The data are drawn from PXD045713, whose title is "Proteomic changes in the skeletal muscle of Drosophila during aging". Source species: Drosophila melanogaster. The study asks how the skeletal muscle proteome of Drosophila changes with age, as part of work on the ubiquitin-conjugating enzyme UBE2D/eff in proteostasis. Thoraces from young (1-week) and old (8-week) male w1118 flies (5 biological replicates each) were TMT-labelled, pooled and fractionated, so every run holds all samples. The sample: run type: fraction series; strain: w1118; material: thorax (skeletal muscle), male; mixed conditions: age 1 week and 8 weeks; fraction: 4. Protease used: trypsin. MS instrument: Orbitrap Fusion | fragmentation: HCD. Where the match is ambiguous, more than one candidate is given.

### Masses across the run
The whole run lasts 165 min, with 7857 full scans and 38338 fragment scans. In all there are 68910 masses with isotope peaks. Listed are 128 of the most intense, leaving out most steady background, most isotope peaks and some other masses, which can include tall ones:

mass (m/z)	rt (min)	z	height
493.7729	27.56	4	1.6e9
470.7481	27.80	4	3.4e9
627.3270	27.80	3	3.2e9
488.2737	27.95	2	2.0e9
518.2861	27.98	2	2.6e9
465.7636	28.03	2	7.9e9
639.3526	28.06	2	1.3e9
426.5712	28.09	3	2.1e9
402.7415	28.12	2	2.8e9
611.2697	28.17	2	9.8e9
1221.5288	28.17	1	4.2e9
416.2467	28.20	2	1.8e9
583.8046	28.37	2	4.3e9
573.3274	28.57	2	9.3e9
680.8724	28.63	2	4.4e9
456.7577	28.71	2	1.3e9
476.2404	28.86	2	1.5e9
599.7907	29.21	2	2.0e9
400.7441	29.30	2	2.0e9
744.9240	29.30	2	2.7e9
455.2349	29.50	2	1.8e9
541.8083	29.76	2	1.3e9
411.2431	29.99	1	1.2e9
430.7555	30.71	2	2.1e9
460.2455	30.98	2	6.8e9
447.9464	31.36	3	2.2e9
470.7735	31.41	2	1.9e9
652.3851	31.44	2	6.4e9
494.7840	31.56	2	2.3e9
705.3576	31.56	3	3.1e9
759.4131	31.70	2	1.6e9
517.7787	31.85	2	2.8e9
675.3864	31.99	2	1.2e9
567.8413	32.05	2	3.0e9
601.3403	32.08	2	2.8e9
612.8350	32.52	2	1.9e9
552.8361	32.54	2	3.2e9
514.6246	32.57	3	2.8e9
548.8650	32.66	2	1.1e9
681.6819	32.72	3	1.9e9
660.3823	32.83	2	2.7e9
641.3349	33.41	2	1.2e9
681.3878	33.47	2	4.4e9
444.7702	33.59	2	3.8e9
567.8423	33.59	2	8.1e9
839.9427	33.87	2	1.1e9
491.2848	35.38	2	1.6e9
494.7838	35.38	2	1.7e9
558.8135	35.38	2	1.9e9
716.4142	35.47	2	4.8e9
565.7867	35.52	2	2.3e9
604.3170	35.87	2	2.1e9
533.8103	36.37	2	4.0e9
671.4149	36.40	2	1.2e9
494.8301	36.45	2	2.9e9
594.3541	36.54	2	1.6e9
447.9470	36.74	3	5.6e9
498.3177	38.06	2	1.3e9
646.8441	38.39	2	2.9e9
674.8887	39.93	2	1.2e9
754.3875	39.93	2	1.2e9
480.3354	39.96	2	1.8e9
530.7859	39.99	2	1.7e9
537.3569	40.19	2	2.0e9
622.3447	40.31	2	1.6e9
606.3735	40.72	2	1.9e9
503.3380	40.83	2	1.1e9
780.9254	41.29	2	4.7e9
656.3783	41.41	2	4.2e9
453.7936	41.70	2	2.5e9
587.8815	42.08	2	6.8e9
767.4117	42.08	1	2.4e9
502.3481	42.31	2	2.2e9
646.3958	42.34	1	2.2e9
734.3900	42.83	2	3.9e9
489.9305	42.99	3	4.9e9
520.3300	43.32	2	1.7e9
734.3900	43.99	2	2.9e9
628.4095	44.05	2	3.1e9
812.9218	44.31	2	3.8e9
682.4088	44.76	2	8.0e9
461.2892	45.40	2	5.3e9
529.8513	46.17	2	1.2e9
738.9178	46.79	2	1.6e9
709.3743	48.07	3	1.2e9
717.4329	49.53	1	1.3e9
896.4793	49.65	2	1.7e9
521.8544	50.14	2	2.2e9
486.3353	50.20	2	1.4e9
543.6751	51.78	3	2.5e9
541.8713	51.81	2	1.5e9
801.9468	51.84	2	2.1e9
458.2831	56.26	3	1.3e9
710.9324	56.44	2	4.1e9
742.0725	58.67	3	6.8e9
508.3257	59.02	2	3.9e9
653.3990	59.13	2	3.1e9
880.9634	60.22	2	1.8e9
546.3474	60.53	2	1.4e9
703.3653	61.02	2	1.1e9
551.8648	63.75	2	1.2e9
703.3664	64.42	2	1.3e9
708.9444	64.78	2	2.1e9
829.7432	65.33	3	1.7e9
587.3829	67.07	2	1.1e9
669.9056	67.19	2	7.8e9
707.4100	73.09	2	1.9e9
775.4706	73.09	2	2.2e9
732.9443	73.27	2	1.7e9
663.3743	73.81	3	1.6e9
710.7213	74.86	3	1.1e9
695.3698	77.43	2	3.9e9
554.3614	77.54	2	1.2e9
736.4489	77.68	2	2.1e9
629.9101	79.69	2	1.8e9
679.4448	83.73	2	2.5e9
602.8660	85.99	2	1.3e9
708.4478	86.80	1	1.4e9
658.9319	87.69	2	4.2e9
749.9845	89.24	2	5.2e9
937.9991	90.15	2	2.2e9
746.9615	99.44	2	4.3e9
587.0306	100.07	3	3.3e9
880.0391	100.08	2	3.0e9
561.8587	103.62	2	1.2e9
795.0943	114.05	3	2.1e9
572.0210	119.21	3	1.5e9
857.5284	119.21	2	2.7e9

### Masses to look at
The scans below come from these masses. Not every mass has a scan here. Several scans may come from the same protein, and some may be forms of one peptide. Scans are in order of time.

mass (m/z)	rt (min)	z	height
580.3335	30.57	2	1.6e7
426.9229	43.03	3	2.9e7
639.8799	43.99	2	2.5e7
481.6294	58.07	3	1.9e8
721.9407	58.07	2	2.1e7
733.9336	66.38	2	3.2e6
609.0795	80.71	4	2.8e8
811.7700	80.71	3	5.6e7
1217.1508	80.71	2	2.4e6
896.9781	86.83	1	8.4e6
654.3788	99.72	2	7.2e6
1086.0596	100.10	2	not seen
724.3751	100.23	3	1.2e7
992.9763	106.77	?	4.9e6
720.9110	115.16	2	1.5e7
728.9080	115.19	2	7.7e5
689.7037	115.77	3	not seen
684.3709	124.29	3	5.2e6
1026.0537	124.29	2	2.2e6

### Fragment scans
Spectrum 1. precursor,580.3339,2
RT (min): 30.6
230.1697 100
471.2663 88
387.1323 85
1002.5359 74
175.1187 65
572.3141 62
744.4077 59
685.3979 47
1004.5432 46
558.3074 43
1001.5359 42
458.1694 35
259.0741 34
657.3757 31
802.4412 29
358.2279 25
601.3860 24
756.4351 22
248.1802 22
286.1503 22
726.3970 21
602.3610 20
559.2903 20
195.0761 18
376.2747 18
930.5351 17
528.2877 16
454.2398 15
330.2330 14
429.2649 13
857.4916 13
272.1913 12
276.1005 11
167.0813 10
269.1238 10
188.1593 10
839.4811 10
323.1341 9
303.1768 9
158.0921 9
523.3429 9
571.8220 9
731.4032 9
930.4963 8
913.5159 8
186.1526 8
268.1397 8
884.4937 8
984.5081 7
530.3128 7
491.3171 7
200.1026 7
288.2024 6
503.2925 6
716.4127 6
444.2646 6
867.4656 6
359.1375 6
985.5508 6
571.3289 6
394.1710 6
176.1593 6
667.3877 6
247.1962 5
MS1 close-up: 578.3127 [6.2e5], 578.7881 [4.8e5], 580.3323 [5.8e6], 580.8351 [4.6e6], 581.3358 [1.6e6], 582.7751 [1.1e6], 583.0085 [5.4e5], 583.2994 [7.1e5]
Peptide call: (tmt)-QAEVSIQR, probability 99%
From: Syntaxin 17, isoform B (Syx17, M9PEM1)
Matched peaks: 175.1187 y1, 303.1768 y2, 503.2925 y4, 602.3610 y5, 731.4032 y6, 802.4412 y7, 358.2279 b1, 429.2649 b2, 558.3074 b3, 657.3757 b4, 744.4077 b5, 857.4916 b6, 985.5508 b7, 158.0921 y1-NH3, 286.1503 y2-NH3, 726.3970 b5-H2O, 839.4811 b6-H2O, 330.2330 a1, 530.3128 a3, 716.4127 a5, 571.3289 precursor-H2O++, 571.8220 precursor-NH3++, 230.1697 tag ion

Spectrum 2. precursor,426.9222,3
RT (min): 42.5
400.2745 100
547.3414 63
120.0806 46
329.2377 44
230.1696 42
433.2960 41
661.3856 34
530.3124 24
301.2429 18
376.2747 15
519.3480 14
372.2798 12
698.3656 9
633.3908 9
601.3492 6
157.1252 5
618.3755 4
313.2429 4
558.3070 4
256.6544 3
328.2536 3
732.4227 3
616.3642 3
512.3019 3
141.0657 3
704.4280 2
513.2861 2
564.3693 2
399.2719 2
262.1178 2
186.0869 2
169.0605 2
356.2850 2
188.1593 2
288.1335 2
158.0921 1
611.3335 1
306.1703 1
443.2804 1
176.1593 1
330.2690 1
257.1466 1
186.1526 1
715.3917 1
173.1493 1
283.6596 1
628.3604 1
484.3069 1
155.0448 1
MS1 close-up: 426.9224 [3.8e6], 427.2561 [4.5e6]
Peptide call: (tmt)-VAFNANGK(tmt), probability 99%
From: Apolipophorins (apolpp, Q9V496)
Matched peaks: 376.2747 y1, 433.2960 y2, 618.3755 y4, 329.2377 b1, 400.2745 b2, 547.3414 b3, 661.3856 b4, 732.4227 b5, 530.3124 y3-NH3, 601.3492 y4-NH3, 715.3917 b5-NH3, 301.2429 a1, 372.2798 a2, 519.3480 a3, 633.3908 a4, 704.4280 a5, 158.0921 internal-NA-CO, 186.0869 internal-NA, 262.1178 internal-FN, 120.0806 imm(F), 230.1696 tag ion

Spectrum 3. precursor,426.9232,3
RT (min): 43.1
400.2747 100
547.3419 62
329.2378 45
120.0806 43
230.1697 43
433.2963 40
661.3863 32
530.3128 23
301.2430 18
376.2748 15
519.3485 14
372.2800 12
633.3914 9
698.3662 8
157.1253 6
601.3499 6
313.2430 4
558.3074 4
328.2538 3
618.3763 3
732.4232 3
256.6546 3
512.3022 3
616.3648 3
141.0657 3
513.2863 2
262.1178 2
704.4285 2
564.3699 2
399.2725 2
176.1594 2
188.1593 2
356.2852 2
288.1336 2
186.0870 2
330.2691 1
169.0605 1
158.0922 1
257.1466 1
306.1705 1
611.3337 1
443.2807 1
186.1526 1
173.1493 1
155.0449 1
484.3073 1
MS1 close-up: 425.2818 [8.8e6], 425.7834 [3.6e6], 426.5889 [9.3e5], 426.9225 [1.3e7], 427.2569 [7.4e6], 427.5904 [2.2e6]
Same precursor as scan 2. Shared peaks include scan 2's b1, b2, b3, b4, b5, y1, y2 and y4.
Peptide call: (tmt)-VAFNANGK(tmt), probability 99%
From: Apolipophorins (apolpp, Q9V496)
Matched peaks: 376.2748 y1, 433.2963 y2, 618.3763 y4, 329.2378 b1, 400.2747 b2, 547.3419 b3, 661.3863 b4, 732.4232 b5, 530.3128 y3-NH3, 601.3499 y4-NH3, 301.2430 a1, 372.2800 a2, 519.3485 a3, 633.3914 a4, 704.4285 a5, 158.0922 internal-NA-CO, 186.0870 internal-NA, 262.1178 internal-FN, 120.0806 imm(F), 230.1697 tag ion

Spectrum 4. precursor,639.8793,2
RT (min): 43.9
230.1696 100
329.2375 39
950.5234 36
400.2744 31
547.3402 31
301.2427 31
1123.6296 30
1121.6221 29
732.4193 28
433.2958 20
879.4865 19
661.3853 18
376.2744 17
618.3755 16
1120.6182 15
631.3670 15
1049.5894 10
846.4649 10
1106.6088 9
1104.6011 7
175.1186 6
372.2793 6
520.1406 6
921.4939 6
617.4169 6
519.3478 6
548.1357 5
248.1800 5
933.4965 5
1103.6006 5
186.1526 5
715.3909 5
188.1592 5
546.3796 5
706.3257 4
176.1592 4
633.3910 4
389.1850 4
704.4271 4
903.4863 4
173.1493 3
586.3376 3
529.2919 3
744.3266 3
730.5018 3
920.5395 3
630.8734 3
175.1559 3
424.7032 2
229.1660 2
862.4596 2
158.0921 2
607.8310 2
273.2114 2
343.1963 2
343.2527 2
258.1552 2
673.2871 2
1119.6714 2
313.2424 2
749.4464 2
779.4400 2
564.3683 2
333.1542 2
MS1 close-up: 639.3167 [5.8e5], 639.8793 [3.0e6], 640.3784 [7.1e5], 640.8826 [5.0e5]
Same neutral mass as scan 2, at another charge. The peaks in common include scan 2's b1, b2, b3, b4, b5, y1, y2 and y4.
Peptide call: (tmt)-VAFNANGK(tmt), probability 99%
From: Apolipophorins (apolpp, Q9V496)
Matched peaks: 376.2744 y1, 433.2958 y2, 618.3755 y4, 879.4865 y6, 950.5234 y7, 329.2375 b1, 400.2744 b2, 547.3402 b3, 661.3853 b4, 732.4193 b5, 846.4649 b6, 903.4863 b7, 862.4596 y6-NH3, 933.4965 y7-NH3, 715.3909 b5-NH3, 301.2427 a1, 372.2793 a2, 519.3478 a3, 633.3910 a4, 704.4271 a5, 630.8734 precursor-H2O++, 631.3670 precursor-NH3++, 333.1542 internal-AFN, 230.1696 tag ion

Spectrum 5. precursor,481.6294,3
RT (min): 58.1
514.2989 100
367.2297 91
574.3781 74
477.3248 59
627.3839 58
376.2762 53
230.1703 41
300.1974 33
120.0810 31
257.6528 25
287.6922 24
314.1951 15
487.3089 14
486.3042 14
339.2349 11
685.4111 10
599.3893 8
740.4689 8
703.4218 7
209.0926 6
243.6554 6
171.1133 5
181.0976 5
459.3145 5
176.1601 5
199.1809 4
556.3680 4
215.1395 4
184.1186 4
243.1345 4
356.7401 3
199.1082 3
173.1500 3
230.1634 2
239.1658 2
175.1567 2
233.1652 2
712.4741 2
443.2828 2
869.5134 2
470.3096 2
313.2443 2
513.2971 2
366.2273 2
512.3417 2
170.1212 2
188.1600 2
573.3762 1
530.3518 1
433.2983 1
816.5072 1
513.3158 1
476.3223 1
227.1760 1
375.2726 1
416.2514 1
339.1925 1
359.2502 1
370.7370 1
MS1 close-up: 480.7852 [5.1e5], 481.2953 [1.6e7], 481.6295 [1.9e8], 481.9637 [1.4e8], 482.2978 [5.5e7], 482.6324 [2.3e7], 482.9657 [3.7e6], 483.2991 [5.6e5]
Peptide call: (tmt)-HFLIEPTK(tmt), probability 99%
From: Blistery, isoform A (by, Q9VHC3)
Matched peaks: 376.2762 y1, 477.3248 y2, 239.1658 y2++, 574.3781 y3, 287.6922 y3++, 703.4218 y4, 816.5072 y5, 367.2297 b1, 184.1186 b1++, 514.2989 b2, 257.6528 b2++, 627.3839 b3, 314.1951 b3++, 740.4689 b4, 370.7370 b4++, 869.5134 b5, 359.2502 y1-NH3, 459.3145 y2-H2O, 230.1634 y2-H2O++, 556.3680 y3-H2O, 685.4111 y4-H2O, 339.2349 a1, 486.3042 a2, 599.3893 a3, 712.4741 a4, 171.1133 internal-PT-CO, 181.0976 internal-PT-H2O, 199.1082 internal-PT, 199.1809 internal-LI-CO, 215.1395 internal-IE-CO, 227.1760 internal-LI, 243.1345 internal-IE, 120.0810 imm(F), 230.1703 tag ion

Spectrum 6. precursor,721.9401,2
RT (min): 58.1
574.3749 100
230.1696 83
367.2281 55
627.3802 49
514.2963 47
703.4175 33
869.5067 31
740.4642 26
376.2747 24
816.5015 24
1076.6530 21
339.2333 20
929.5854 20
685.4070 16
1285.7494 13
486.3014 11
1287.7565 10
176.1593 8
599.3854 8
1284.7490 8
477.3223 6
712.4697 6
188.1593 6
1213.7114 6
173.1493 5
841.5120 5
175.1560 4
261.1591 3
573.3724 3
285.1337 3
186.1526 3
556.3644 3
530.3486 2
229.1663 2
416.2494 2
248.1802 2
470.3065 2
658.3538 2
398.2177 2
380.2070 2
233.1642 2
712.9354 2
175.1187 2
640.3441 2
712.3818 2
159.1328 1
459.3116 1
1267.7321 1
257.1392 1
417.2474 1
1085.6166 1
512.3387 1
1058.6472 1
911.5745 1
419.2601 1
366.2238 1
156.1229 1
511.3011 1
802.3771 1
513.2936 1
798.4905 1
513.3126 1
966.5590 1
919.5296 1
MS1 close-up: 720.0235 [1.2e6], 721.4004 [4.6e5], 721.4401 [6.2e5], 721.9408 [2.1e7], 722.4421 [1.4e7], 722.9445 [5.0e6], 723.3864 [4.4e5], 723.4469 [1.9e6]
Same neutral mass as scan 5, in a different charge state and at about the same time. The peaks in common include that scan's b3, b4, b5, y1, y2, y3, y4 and y5.
Peptide call: (tmt)-HFLIEPTK(tmt), probability 99%
From: Blistery, isoform A (by, Q9VHC3)
Matched peaks: 376.2747 y1, 477.3223 y2, 574.3749 y3, 703.4175 y4, 816.5015 y5, 929.5854 y6, 1076.6530 y7, 367.2281 b1, 514.2963 b2, 627.3802 b3, 740.4642 b4, 869.5067 b5, 966.5590 b6, 459.3116 y2-H2O, 556.3644 y3-H2O, 685.4070 y4-H2O, 798.4905 y5-H2O, 911.5745 y6-H2O, 1058.6472 y7-H2O, 339.2333 a1, 486.3014 a2, 599.3854 a3, 712.4697 a4, 841.5120 a5, 712.9354 precursor-H2O++, 233.1642 internal-FL-CO, 261.1591 internal-FL, 230.1696 tag ion

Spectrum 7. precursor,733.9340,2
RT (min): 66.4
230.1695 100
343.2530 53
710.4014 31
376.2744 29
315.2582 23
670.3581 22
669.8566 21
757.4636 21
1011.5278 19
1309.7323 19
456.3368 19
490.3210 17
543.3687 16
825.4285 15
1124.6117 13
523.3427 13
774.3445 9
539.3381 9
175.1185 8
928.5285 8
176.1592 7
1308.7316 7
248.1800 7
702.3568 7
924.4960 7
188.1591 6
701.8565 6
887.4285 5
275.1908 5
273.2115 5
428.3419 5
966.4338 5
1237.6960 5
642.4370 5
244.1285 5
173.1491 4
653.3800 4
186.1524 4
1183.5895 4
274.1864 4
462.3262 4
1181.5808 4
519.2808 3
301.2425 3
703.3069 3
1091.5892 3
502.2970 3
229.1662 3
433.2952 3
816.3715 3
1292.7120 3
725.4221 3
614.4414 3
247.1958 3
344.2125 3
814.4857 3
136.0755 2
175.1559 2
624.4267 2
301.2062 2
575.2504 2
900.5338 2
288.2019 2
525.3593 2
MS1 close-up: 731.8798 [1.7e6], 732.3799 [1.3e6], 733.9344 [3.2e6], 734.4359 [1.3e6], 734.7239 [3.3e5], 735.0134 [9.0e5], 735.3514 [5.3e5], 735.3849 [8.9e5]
Peptide call: (tmt)-LISVDGNYK(tmt), probability 99%
From: Neurexin-4 (Nrx-IV, Q94887)
Matched peaks: 376.2744 y1, 539.3381 y2, 653.3800 y3, 710.4014 y4, 825.4285 y5, 924.4960 y6, 1011.5278 y7, 1124.6117 y8, 343.2530 b1, 456.3368 b2, 543.3687 b3, 642.4370 b4, 757.4636 b5, 814.4857 b6, 928.5285 b7, 1091.5892 b8, 525.3593 b3-H2O, 624.4267 b4-H2O, 315.2582 a1, 428.3419 a2, 614.4414 a4, 900.5338 a7, 725.4221 precursor-NH3++, 136.0755 imm(Y), 230.1695 tag ion

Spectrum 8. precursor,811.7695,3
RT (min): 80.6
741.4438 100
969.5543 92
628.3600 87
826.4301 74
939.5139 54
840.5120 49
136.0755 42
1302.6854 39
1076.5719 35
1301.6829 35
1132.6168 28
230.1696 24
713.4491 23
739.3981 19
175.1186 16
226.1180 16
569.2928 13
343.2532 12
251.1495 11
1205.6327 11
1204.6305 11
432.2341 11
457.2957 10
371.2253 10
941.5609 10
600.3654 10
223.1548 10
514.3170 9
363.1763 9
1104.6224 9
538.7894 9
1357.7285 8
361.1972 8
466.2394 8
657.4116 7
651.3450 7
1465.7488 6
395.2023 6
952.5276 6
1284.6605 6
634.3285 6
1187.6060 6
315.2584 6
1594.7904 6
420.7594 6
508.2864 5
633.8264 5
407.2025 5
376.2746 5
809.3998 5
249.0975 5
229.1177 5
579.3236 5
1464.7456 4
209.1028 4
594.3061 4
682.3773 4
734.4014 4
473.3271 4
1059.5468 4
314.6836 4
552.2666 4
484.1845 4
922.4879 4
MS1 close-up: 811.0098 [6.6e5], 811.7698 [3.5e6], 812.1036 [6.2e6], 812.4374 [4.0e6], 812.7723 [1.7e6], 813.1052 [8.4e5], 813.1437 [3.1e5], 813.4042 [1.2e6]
Peptide call: (tmt)-LNGNLVEYPQHLSGLHAWR, probability 99%
From: Apolipophorins (apolpp, Q9V496)
Matched peaks: 175.1186 y1, 361.1972 y2, 432.2341 y3, 569.2928 y4, 682.3773 y5, 739.3981 y6, 826.4301 y7, 939.5139 y8, 1076.5719 y9, 538.7894 y9++, 1204.6305 y10, 1301.6829 y11, 651.3450 y11++, 1464.7456 y12, 343.2532 b1, 457.2957 b2, 514.3170 b3, 628.3600 b4, 741.4438 b5, 840.5120 b6, 969.5543 b7, 1132.6168 b8, 1357.7285 b10, 552.2666 y4-NH3, 809.3998 y7-NH3, 922.4879 y8-NH3, 1059.5468 y9-NH3, 1187.6060 y10-NH3, 594.3061 y10-NH3++, 1284.6605 y11-NH3, 952.5276 b7-NH3, 315.2584 a1, 600.3654 a4, 713.4491 a5, 941.5609 a7, 1104.6224 a8, 209.1028 internal-HA, 223.1548 internal-HL-CO, 226.1180 internal-PQ, 229.1177 internal-VE, 251.1495 internal-HL, 363.1763 internal-PQH, 371.2253 internal-LSGL, 395.2023 internal-HLSG, 466.2394 internal-QHLS, 136.0755 imm(Y), 230.1696 tag ion, 1205.6327 y10 isotope, 1302.6854 y11 isotope, 1465.7488 y12 isotope

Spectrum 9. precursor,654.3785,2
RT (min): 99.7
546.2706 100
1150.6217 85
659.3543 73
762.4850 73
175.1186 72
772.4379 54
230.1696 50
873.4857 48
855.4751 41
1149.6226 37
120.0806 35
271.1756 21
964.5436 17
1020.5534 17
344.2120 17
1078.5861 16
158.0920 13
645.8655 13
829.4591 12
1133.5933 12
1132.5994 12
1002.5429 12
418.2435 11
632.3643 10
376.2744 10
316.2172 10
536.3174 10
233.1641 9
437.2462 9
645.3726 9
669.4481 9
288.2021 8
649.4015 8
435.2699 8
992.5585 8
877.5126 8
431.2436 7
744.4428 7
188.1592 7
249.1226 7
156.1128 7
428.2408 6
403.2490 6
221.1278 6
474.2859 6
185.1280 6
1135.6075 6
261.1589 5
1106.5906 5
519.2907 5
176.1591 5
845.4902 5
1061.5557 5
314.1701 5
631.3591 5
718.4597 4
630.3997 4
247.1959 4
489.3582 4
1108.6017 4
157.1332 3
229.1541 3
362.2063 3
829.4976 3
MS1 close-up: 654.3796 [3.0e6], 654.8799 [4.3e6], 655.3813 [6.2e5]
Peptide call: (tmt)-NSDLLTFLR, probability 99%
From: Lysophosphatidylcholine acyltransferase (LPCAT, Q0KHU5)
Matched peaks: 175.1186 y1, 288.2021 y2, 435.2699 y3, 536.3174 y4, 649.4015 y5, 762.4850 y6, 877.5126 y7, 964.5436 y8, 344.2120 b1, 431.2436 b2, 546.2706 b3, 659.3543 b4, 772.4379 b5, 873.4857 b6, 1020.5534 b7, 158.0920 y1-NH3, 271.1756 y2-NH3, 418.2435 y3-NH3, 519.2907 y4-NH3, 855.4751 b6-H2O, 1002.5429 b7-H2O, 316.2172 a1, 403.2490 a2, 631.3591 a4, 744.4428 a5, 845.4902 a6, 992.5585 a7, 645.3726 precursor-H2O++, 645.8655 precursor-NH3++, 221.1278 internal-TF-CO, 233.1641 internal-FL-CO, 249.1226 internal-TF, 261.1589 internal-FL, 362.2063 internal-LTF, 120.0806 imm(F), 230.1696 tag ion

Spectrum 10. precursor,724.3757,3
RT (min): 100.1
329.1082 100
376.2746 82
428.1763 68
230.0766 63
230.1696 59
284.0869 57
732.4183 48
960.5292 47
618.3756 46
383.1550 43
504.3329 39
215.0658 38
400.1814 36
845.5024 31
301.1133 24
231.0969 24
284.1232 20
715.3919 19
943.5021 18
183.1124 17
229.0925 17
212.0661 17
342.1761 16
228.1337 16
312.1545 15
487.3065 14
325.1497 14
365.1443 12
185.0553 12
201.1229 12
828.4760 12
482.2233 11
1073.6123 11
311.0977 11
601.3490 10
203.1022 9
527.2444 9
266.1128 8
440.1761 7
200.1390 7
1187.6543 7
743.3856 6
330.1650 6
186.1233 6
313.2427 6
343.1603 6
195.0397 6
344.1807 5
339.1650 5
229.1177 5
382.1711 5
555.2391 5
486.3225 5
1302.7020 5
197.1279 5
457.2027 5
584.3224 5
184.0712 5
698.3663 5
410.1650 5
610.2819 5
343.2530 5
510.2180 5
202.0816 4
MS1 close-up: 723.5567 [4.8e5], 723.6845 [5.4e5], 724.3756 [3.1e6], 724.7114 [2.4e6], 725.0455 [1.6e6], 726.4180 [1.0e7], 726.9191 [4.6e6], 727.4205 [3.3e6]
Peptide call: (ac)-GDNVVTELNNLDLNNQK(tmt), probability 99%
From: threonine--tRNA ligase (ThrRS, Q8IGC5)
Matched peaks: 376.2746 y1, 504.3329 y2, 618.3756 y3, 732.4183 y4, 845.5024 y5, 960.5292 y6, 1073.6123 y7, 1187.6543 y8, 215.0658 b2, 329.1082 b3, 428.1763 b4, 527.2444 b5, 486.3225 y2-H2O, 487.3065 y2-NH3, 601.3490 y3-NH3, 715.3919 y4-NH3, 828.4760 y5-NH3, 943.5021 y6-NH3, 311.0977 b3-H2O, 410.1650 b4-H2O, 510.2180 b5-NH3, 610.2819 b6-H2O, 301.1133 a3, 400.1814 a4, 183.1124 internal-VT-H2O, 200.1390 internal-LN-CO, 201.1229 internal-VT, 202.0816 internal-DN-CO, 203.1022 internal-TE-CO, 228.1337 internal-LN, 229.0925 internal-NN, 229.1177 internal-LD, 230.0766 internal-DN, 231.0969 internal-TE, 312.1545 internal-VTE-H2O, 330.1650 internal-VTE, 342.1761 internal-LNN, 343.1603 internal-NLD, 344.1807 internal-TEL, 457.2027 internal-NNLD, 230.1696 tag ion

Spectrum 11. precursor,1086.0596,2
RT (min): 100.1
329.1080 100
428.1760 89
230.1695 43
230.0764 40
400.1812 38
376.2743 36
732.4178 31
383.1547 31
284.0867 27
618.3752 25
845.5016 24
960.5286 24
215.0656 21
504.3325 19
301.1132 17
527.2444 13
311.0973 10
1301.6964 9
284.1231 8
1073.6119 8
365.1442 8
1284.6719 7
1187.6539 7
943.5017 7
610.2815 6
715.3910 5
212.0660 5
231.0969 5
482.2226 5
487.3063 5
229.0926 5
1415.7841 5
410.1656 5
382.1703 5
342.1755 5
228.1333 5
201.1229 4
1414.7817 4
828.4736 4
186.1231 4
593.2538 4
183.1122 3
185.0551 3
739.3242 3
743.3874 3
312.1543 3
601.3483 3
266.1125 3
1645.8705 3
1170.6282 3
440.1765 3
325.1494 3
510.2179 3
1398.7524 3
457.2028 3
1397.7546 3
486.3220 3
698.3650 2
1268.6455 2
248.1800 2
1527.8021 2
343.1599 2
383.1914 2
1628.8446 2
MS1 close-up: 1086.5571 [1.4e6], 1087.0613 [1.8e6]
Same neutral mass as scan 10, at another charge and at about the same time. Recurring here: scan 10's y1, y2, y3, y4, y5, y6, y7 and y8.
Peptide call: (ac)-GDNVVTELNNLDLNNQK(tmt), probability 99%
From: threonine--tRNA ligase (ThrRS, Q8IGC5)
Matched peaks: 376.2743 y1, 504.3325 y2, 618.3752 y3, 732.4178 y4, 845.5016 y5, 960.5286 y6, 1073.6119 y7, 1187.6539 y8, 1301.6964 y9, 1414.7817 y10, 215.0656 b2, 329.1080 b3, 428.1760 b4, 527.2444 b5, 486.3220 y2-H2O, 487.3063 y2-NH3, 601.3483 y3-NH3, 715.3910 y4-NH3, 828.4736 y5-NH3, 943.5017 y6-NH3, 1170.6282 y8-NH3, 1284.6719 y9-NH3, 1397.7546 y10-NH3, 311.0973 b3-H2O, 410.1656 b4-H2O, 510.2179 b5-NH3, 610.2815 b6-H2O, 739.3242 b7-H2O, 301.1132 a3, 400.1812 a4, 183.1122 internal-VT-H2O, 201.1229 internal-VT, 228.1333 internal-LN, 229.0926 internal-NN, 230.0764 internal-DN, 231.0969 internal-TE, 342.1755 internal-LNN, 343.1599 internal-NLD, 457.2028 internal-NNLD, 230.1695 tag ion, 1398.7524 y10-NH3 isotope, 1415.7841 y10 isotope

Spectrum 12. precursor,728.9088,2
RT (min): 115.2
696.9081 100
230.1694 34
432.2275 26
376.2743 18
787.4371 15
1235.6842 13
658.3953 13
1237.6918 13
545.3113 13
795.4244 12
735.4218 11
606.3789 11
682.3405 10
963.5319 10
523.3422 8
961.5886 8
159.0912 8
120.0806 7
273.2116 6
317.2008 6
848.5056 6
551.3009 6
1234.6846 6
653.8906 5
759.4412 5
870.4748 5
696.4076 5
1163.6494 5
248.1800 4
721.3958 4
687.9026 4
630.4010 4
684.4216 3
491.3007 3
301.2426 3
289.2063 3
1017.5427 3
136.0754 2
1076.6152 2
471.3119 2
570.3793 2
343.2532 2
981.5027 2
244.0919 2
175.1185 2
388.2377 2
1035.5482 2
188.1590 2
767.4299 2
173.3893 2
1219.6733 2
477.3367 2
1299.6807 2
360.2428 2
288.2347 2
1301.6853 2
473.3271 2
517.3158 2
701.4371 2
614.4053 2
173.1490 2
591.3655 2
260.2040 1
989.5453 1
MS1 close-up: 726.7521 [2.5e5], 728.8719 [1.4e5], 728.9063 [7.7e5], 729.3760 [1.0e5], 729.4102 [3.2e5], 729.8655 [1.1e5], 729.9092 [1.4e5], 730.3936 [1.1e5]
Peptide call: (tmt)-SDLLEM(ox)FK(tmt), probability 99%
From: threonine--tRNA ligase (ThrRS, Q8IGC5)
Matched peaks: 376.2743 y1, 523.3422 y2, 317.2008 b1, 432.2275 b2, 545.3113 b3, 658.3953 b4, 787.4371 b5, 606.3789 y3-CH4SO, 735.4218 y4-CH4SO, 848.5056 y5-CH4SO, 961.5886 y6-CH4SO, 1076.6152 y7-CH4SO, 870.4748 b6-CH4SO, 1017.5427 b7-CH4SO, 289.2063 a1, 517.3158 a3, 630.4010 a4, 759.4412 a5, 696.9081 precursor-CH4SO++, 120.0806 imm(F), 230.1694 tag ion

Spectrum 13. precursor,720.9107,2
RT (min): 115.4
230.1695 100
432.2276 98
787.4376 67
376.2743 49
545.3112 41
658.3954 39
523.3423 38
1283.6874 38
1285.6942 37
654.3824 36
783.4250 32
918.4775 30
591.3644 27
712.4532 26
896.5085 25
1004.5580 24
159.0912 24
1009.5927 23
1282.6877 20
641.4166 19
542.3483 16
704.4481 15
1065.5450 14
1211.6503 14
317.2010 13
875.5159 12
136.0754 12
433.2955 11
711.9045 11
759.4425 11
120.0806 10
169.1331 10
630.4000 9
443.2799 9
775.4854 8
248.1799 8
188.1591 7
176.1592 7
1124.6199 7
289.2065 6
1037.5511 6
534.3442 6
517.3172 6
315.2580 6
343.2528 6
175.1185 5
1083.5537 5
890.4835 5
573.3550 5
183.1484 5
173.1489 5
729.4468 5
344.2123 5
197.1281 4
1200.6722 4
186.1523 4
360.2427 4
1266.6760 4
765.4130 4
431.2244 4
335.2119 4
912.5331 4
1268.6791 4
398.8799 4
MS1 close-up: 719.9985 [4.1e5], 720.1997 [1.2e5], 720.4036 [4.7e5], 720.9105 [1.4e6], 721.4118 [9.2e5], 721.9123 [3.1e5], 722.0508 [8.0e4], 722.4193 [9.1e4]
Relative to scan 12, the neutral mass is about 16.00 Da lighter. Shared peaks include scan 12's b1, b2, b3, b4, b5, y1 and y2.
Peptide call: (tmt)-SDLLEMFK(tmt), probability 99%
From: threonine--tRNA ligase (ThrRS, Q8IGC5)
Matched peaks: 376.2743 y1, 523.3423 y2, 654.3824 y3, 783.4250 y4, 896.5085 y5, 1009.5927 y6, 1124.6199 y7, 317.2010 b1, 432.2276 b2, 545.3112 b3, 658.3954 b4, 787.4376 b5, 918.4775 b6, 1065.5450 b7, 765.4130 y4-H2O, 289.2065 a1, 517.3172 a3, 630.4000 a4, 759.4425 a5, 890.4835 a6, 1037.5511 a7, 711.9045 precursor-H2O++, 120.0806 imm(F), 230.1695 tag ion

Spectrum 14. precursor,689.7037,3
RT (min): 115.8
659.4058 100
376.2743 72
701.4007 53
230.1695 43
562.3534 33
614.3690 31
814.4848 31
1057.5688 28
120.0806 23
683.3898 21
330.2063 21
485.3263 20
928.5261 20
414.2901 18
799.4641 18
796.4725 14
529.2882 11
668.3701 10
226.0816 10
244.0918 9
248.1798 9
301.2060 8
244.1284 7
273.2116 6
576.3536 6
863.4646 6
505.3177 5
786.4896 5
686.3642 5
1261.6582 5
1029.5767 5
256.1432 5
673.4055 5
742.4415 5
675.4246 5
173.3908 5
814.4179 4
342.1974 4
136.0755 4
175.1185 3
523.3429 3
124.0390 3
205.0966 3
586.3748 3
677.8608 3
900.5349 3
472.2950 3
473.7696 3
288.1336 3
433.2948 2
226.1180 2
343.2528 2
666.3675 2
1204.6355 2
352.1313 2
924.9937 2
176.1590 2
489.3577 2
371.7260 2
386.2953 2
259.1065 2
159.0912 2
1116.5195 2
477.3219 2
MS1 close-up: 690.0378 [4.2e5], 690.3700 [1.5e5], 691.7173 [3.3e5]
Peptide call: (tmt)-ALAESLNEFGM(ox)PWK(tmt), probability 99%
From: threonine--tRNA ligase (ThrRS, Q8IGC5)
Matched peaks: 376.2743 y1, 562.3534 y2, 659.4058 y3, 330.2063 y3++, 863.4646 y5, 301.2060 b1, 414.2901 b2, 485.3263 b3, 614.3690 b4, 701.4007 b5, 814.4848 b6, 928.5261 b7, 1057.5688 b8, 1204.6355 b9, 1261.6582 b10, 742.4415 y4-CH4SO, 799.4641 y5-CH4SO, 683.3898 b5-H2O, 796.4725 b6-H2O, 273.2116 a1, 386.2953 a2, 586.3748 a4, 673.4055 a5, 786.4896 a6, 900.5349 a7, 1029.5767 a8, 668.3701 precursor-CH4SO+++, 205.0966 internal-FG, 226.0816 internal-NE-H2O, 244.0918 internal-NE, 352.1313 internal-FGM(ox), 120.0806 imm(F), 159.0912 imm(W), 230.1695 tag ion

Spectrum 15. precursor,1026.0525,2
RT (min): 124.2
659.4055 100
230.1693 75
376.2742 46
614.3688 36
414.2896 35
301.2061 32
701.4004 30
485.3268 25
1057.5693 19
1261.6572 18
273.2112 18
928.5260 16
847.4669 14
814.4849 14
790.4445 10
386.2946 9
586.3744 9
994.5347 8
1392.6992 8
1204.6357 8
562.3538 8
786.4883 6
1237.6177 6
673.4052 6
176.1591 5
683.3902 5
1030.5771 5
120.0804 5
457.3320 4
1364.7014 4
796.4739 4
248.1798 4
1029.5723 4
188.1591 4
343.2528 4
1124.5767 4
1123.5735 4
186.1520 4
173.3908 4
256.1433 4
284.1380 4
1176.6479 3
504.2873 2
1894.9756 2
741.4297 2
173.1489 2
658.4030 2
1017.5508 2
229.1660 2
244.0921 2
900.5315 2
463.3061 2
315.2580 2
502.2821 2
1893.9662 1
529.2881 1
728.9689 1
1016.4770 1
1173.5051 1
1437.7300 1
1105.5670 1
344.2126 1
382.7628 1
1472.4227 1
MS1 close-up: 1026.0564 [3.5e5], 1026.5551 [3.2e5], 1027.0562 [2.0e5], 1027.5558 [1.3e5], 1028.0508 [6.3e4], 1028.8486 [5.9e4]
Relative to scan 14, this peptide measures about 16.00 Da lighter. The peaks in common include scan 14's b6, b7, b8, b9, b10, y1, y2 and y3. Moved by the same mass: that scan's y5 to 847.4669.
Peptide call: (tmt)-ALAESLNEFGMPWK(tmt), probability 99%
From: threonine--tRNA ligase (ThrRS, Q8IGC5)
Matched peaks: 376.2742 y1, 562.3538 y2, 659.4055 y3, 790.4445 y4, 847.4669 y5, 994.5347 y6, 1123.5735 y7, 1237.6177 y8, 1437.7300 y10, 301.2061 b1, 414.2896 b2, 485.3268 b3, 614.3688 b4, 701.4004 b5, 814.4849 b6, 928.5260 b7, 1057.5693 b8, 1204.6357 b9, 1261.6572 b10, 1392.6992 b11, 1105.5670 y7-H2O, 683.3902 b5-H2O, 796.4739 b6-H2O, 273.2112 a1, 386.2946 a2, 457.3320 a3, 586.3744 a4, 673.4052 a5, 786.4883 a6, 900.5315 a7, 1029.5723 a8, 1176.6479 a9, 1364.7014 a11, 244.0921 internal-NE, 256.1433 internal-PW-CO, 284.1380 internal-PW, 120.0804 imm(F), 230.1693 tag ion, 1030.5771 a8 isotope, 1124.5767 y7 isotope

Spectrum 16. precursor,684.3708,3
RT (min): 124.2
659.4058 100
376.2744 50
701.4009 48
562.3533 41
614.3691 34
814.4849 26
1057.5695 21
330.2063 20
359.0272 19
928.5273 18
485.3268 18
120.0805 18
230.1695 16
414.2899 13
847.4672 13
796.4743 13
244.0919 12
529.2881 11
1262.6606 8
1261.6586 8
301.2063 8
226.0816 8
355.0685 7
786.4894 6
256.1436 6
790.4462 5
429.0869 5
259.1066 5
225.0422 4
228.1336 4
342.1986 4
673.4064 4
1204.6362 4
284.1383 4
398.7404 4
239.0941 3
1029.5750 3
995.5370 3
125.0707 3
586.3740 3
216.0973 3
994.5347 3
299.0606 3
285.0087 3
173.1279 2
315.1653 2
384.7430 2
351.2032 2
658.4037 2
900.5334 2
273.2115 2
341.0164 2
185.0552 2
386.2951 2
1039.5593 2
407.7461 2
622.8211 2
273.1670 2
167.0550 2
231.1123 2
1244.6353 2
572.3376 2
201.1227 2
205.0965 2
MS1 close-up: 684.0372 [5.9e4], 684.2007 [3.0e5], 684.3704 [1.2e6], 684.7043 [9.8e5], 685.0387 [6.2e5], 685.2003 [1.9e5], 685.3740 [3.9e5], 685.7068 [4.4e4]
Same neutral mass as scan 15, at another charge and at about the same time. Shared peaks include that scan's b9, b10, y1, y2, y3, y4, y5 and y6.
Peptide call: (tmt)-ALAESLNEFGMPWK(tmt), probability 99%
From: threonine--tRNA ligase (ThrRS, Q8IGC5)
Matched peaks: 376.2744 y1, 562.3533 y2, 659.4058 y3, 330.2063 y3++, 790.4462 y4, 847.4672 y5, 994.5347 y6, 301.2063 b1, 414.2899 b2, 485.3268 b3, 614.3691 b4, 701.4009 b5, 814.4849 b6, 928.5273 b7, 1057.5695 b8, 1204.6362 b9, 1261.6586 b10, 273.1670 y2-NH3++, 796.4743 b6-H2O, 1039.5593 b8-H2O, 1244.6353 b10-NH3, 273.2115 a1, 386.2951 a2, 586.3740 a4, 673.4064 a5, 786.4894 a6, 900.5334 a7, 1029.5750 a8, 173.1279 internal-SL-CO, 201.1227 internal-SL, 205.0965 internal-FG, 216.0973 internal-NE-CO, 226.0816 internal-NE-H2O, 228.1336 internal-LN, 244.0919 internal-NE, 256.1436 internal-PW-CO, 284.1383 internal-PW, 315.1653 internal-SLN, 120.0805 imm(F), 230.1695 tag ion, 995.5370 y6 isotope, 1262.6606 b10 isotope

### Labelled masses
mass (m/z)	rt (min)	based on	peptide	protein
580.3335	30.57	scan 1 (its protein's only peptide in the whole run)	(tmt)-QAEVSIQR	Syx17 (rests on one peptide)
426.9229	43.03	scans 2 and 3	(tmt)-VAFNANGK(tmt)	apolpp
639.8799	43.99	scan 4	(tmt)-VAFNANGK(tmt)	apolpp
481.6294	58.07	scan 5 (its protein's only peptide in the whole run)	(tmt)-HFLIEPTK(tmt)	Blistery, isoform A (Q9VHC3) (rests on one peptide)
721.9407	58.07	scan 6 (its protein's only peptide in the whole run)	(tmt)-HFLIEPTK(tmt)	Blistery, isoform A (Q9VHC3) (rests on one peptide)
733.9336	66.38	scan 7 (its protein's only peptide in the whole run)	(tmt)-LISVDGNYK(tmt)	Nrx-IV (rests on one peptide)
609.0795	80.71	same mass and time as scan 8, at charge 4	(tmt)-LNGNLVEYPQHLSGLHAWR	apolpp
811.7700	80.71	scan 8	(tmt)-LNGNLVEYPQHLSGLHAWR	apolpp
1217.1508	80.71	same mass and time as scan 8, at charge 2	(tmt)-LNGNLVEYPQHLSGLHAWR	apolpp
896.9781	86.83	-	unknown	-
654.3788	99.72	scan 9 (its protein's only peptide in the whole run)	(tmt)-NSDLLTFLR	LPCAT (rests on one peptide)
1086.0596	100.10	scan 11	(ac)-GDNVVTELNNLDLNNQK(tmt)	ThrRS
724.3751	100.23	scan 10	(ac)-GDNVVTELNNLDLNNQK(tmt)	ThrRS
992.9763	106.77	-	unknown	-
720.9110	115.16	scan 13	(tmt)-SDLLEMFK(tmt)	ThrRS
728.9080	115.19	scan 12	(tmt)-SDLLEM(ox)FK(tmt)	ThrRS
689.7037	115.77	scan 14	(tmt)-ALAESLNEFGM(ox)PWK(tmt)	ThrRS
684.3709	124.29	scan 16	(tmt)-ALAESLNEFGMPWK(tmt)	ThrRS
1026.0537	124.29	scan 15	(tmt)-ALAESLNEFGMPWK(tmt)	ThrRS

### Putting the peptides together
- Scans 2, 3, 4 and 8: 2 peptides of Apolipophorins (apolpp, Q9V496). These scans cover residues 2193-2200 and 2857-2875 of its 3351 residues.
- Scans 10, 11, 12, 13, 14, 15 and 16: 3 peptides of threonine--tRNA ligase (ThrRS, Q8IGC5). These scans cover residues 2-18, 214-221 and 508-521 of its 711 residues.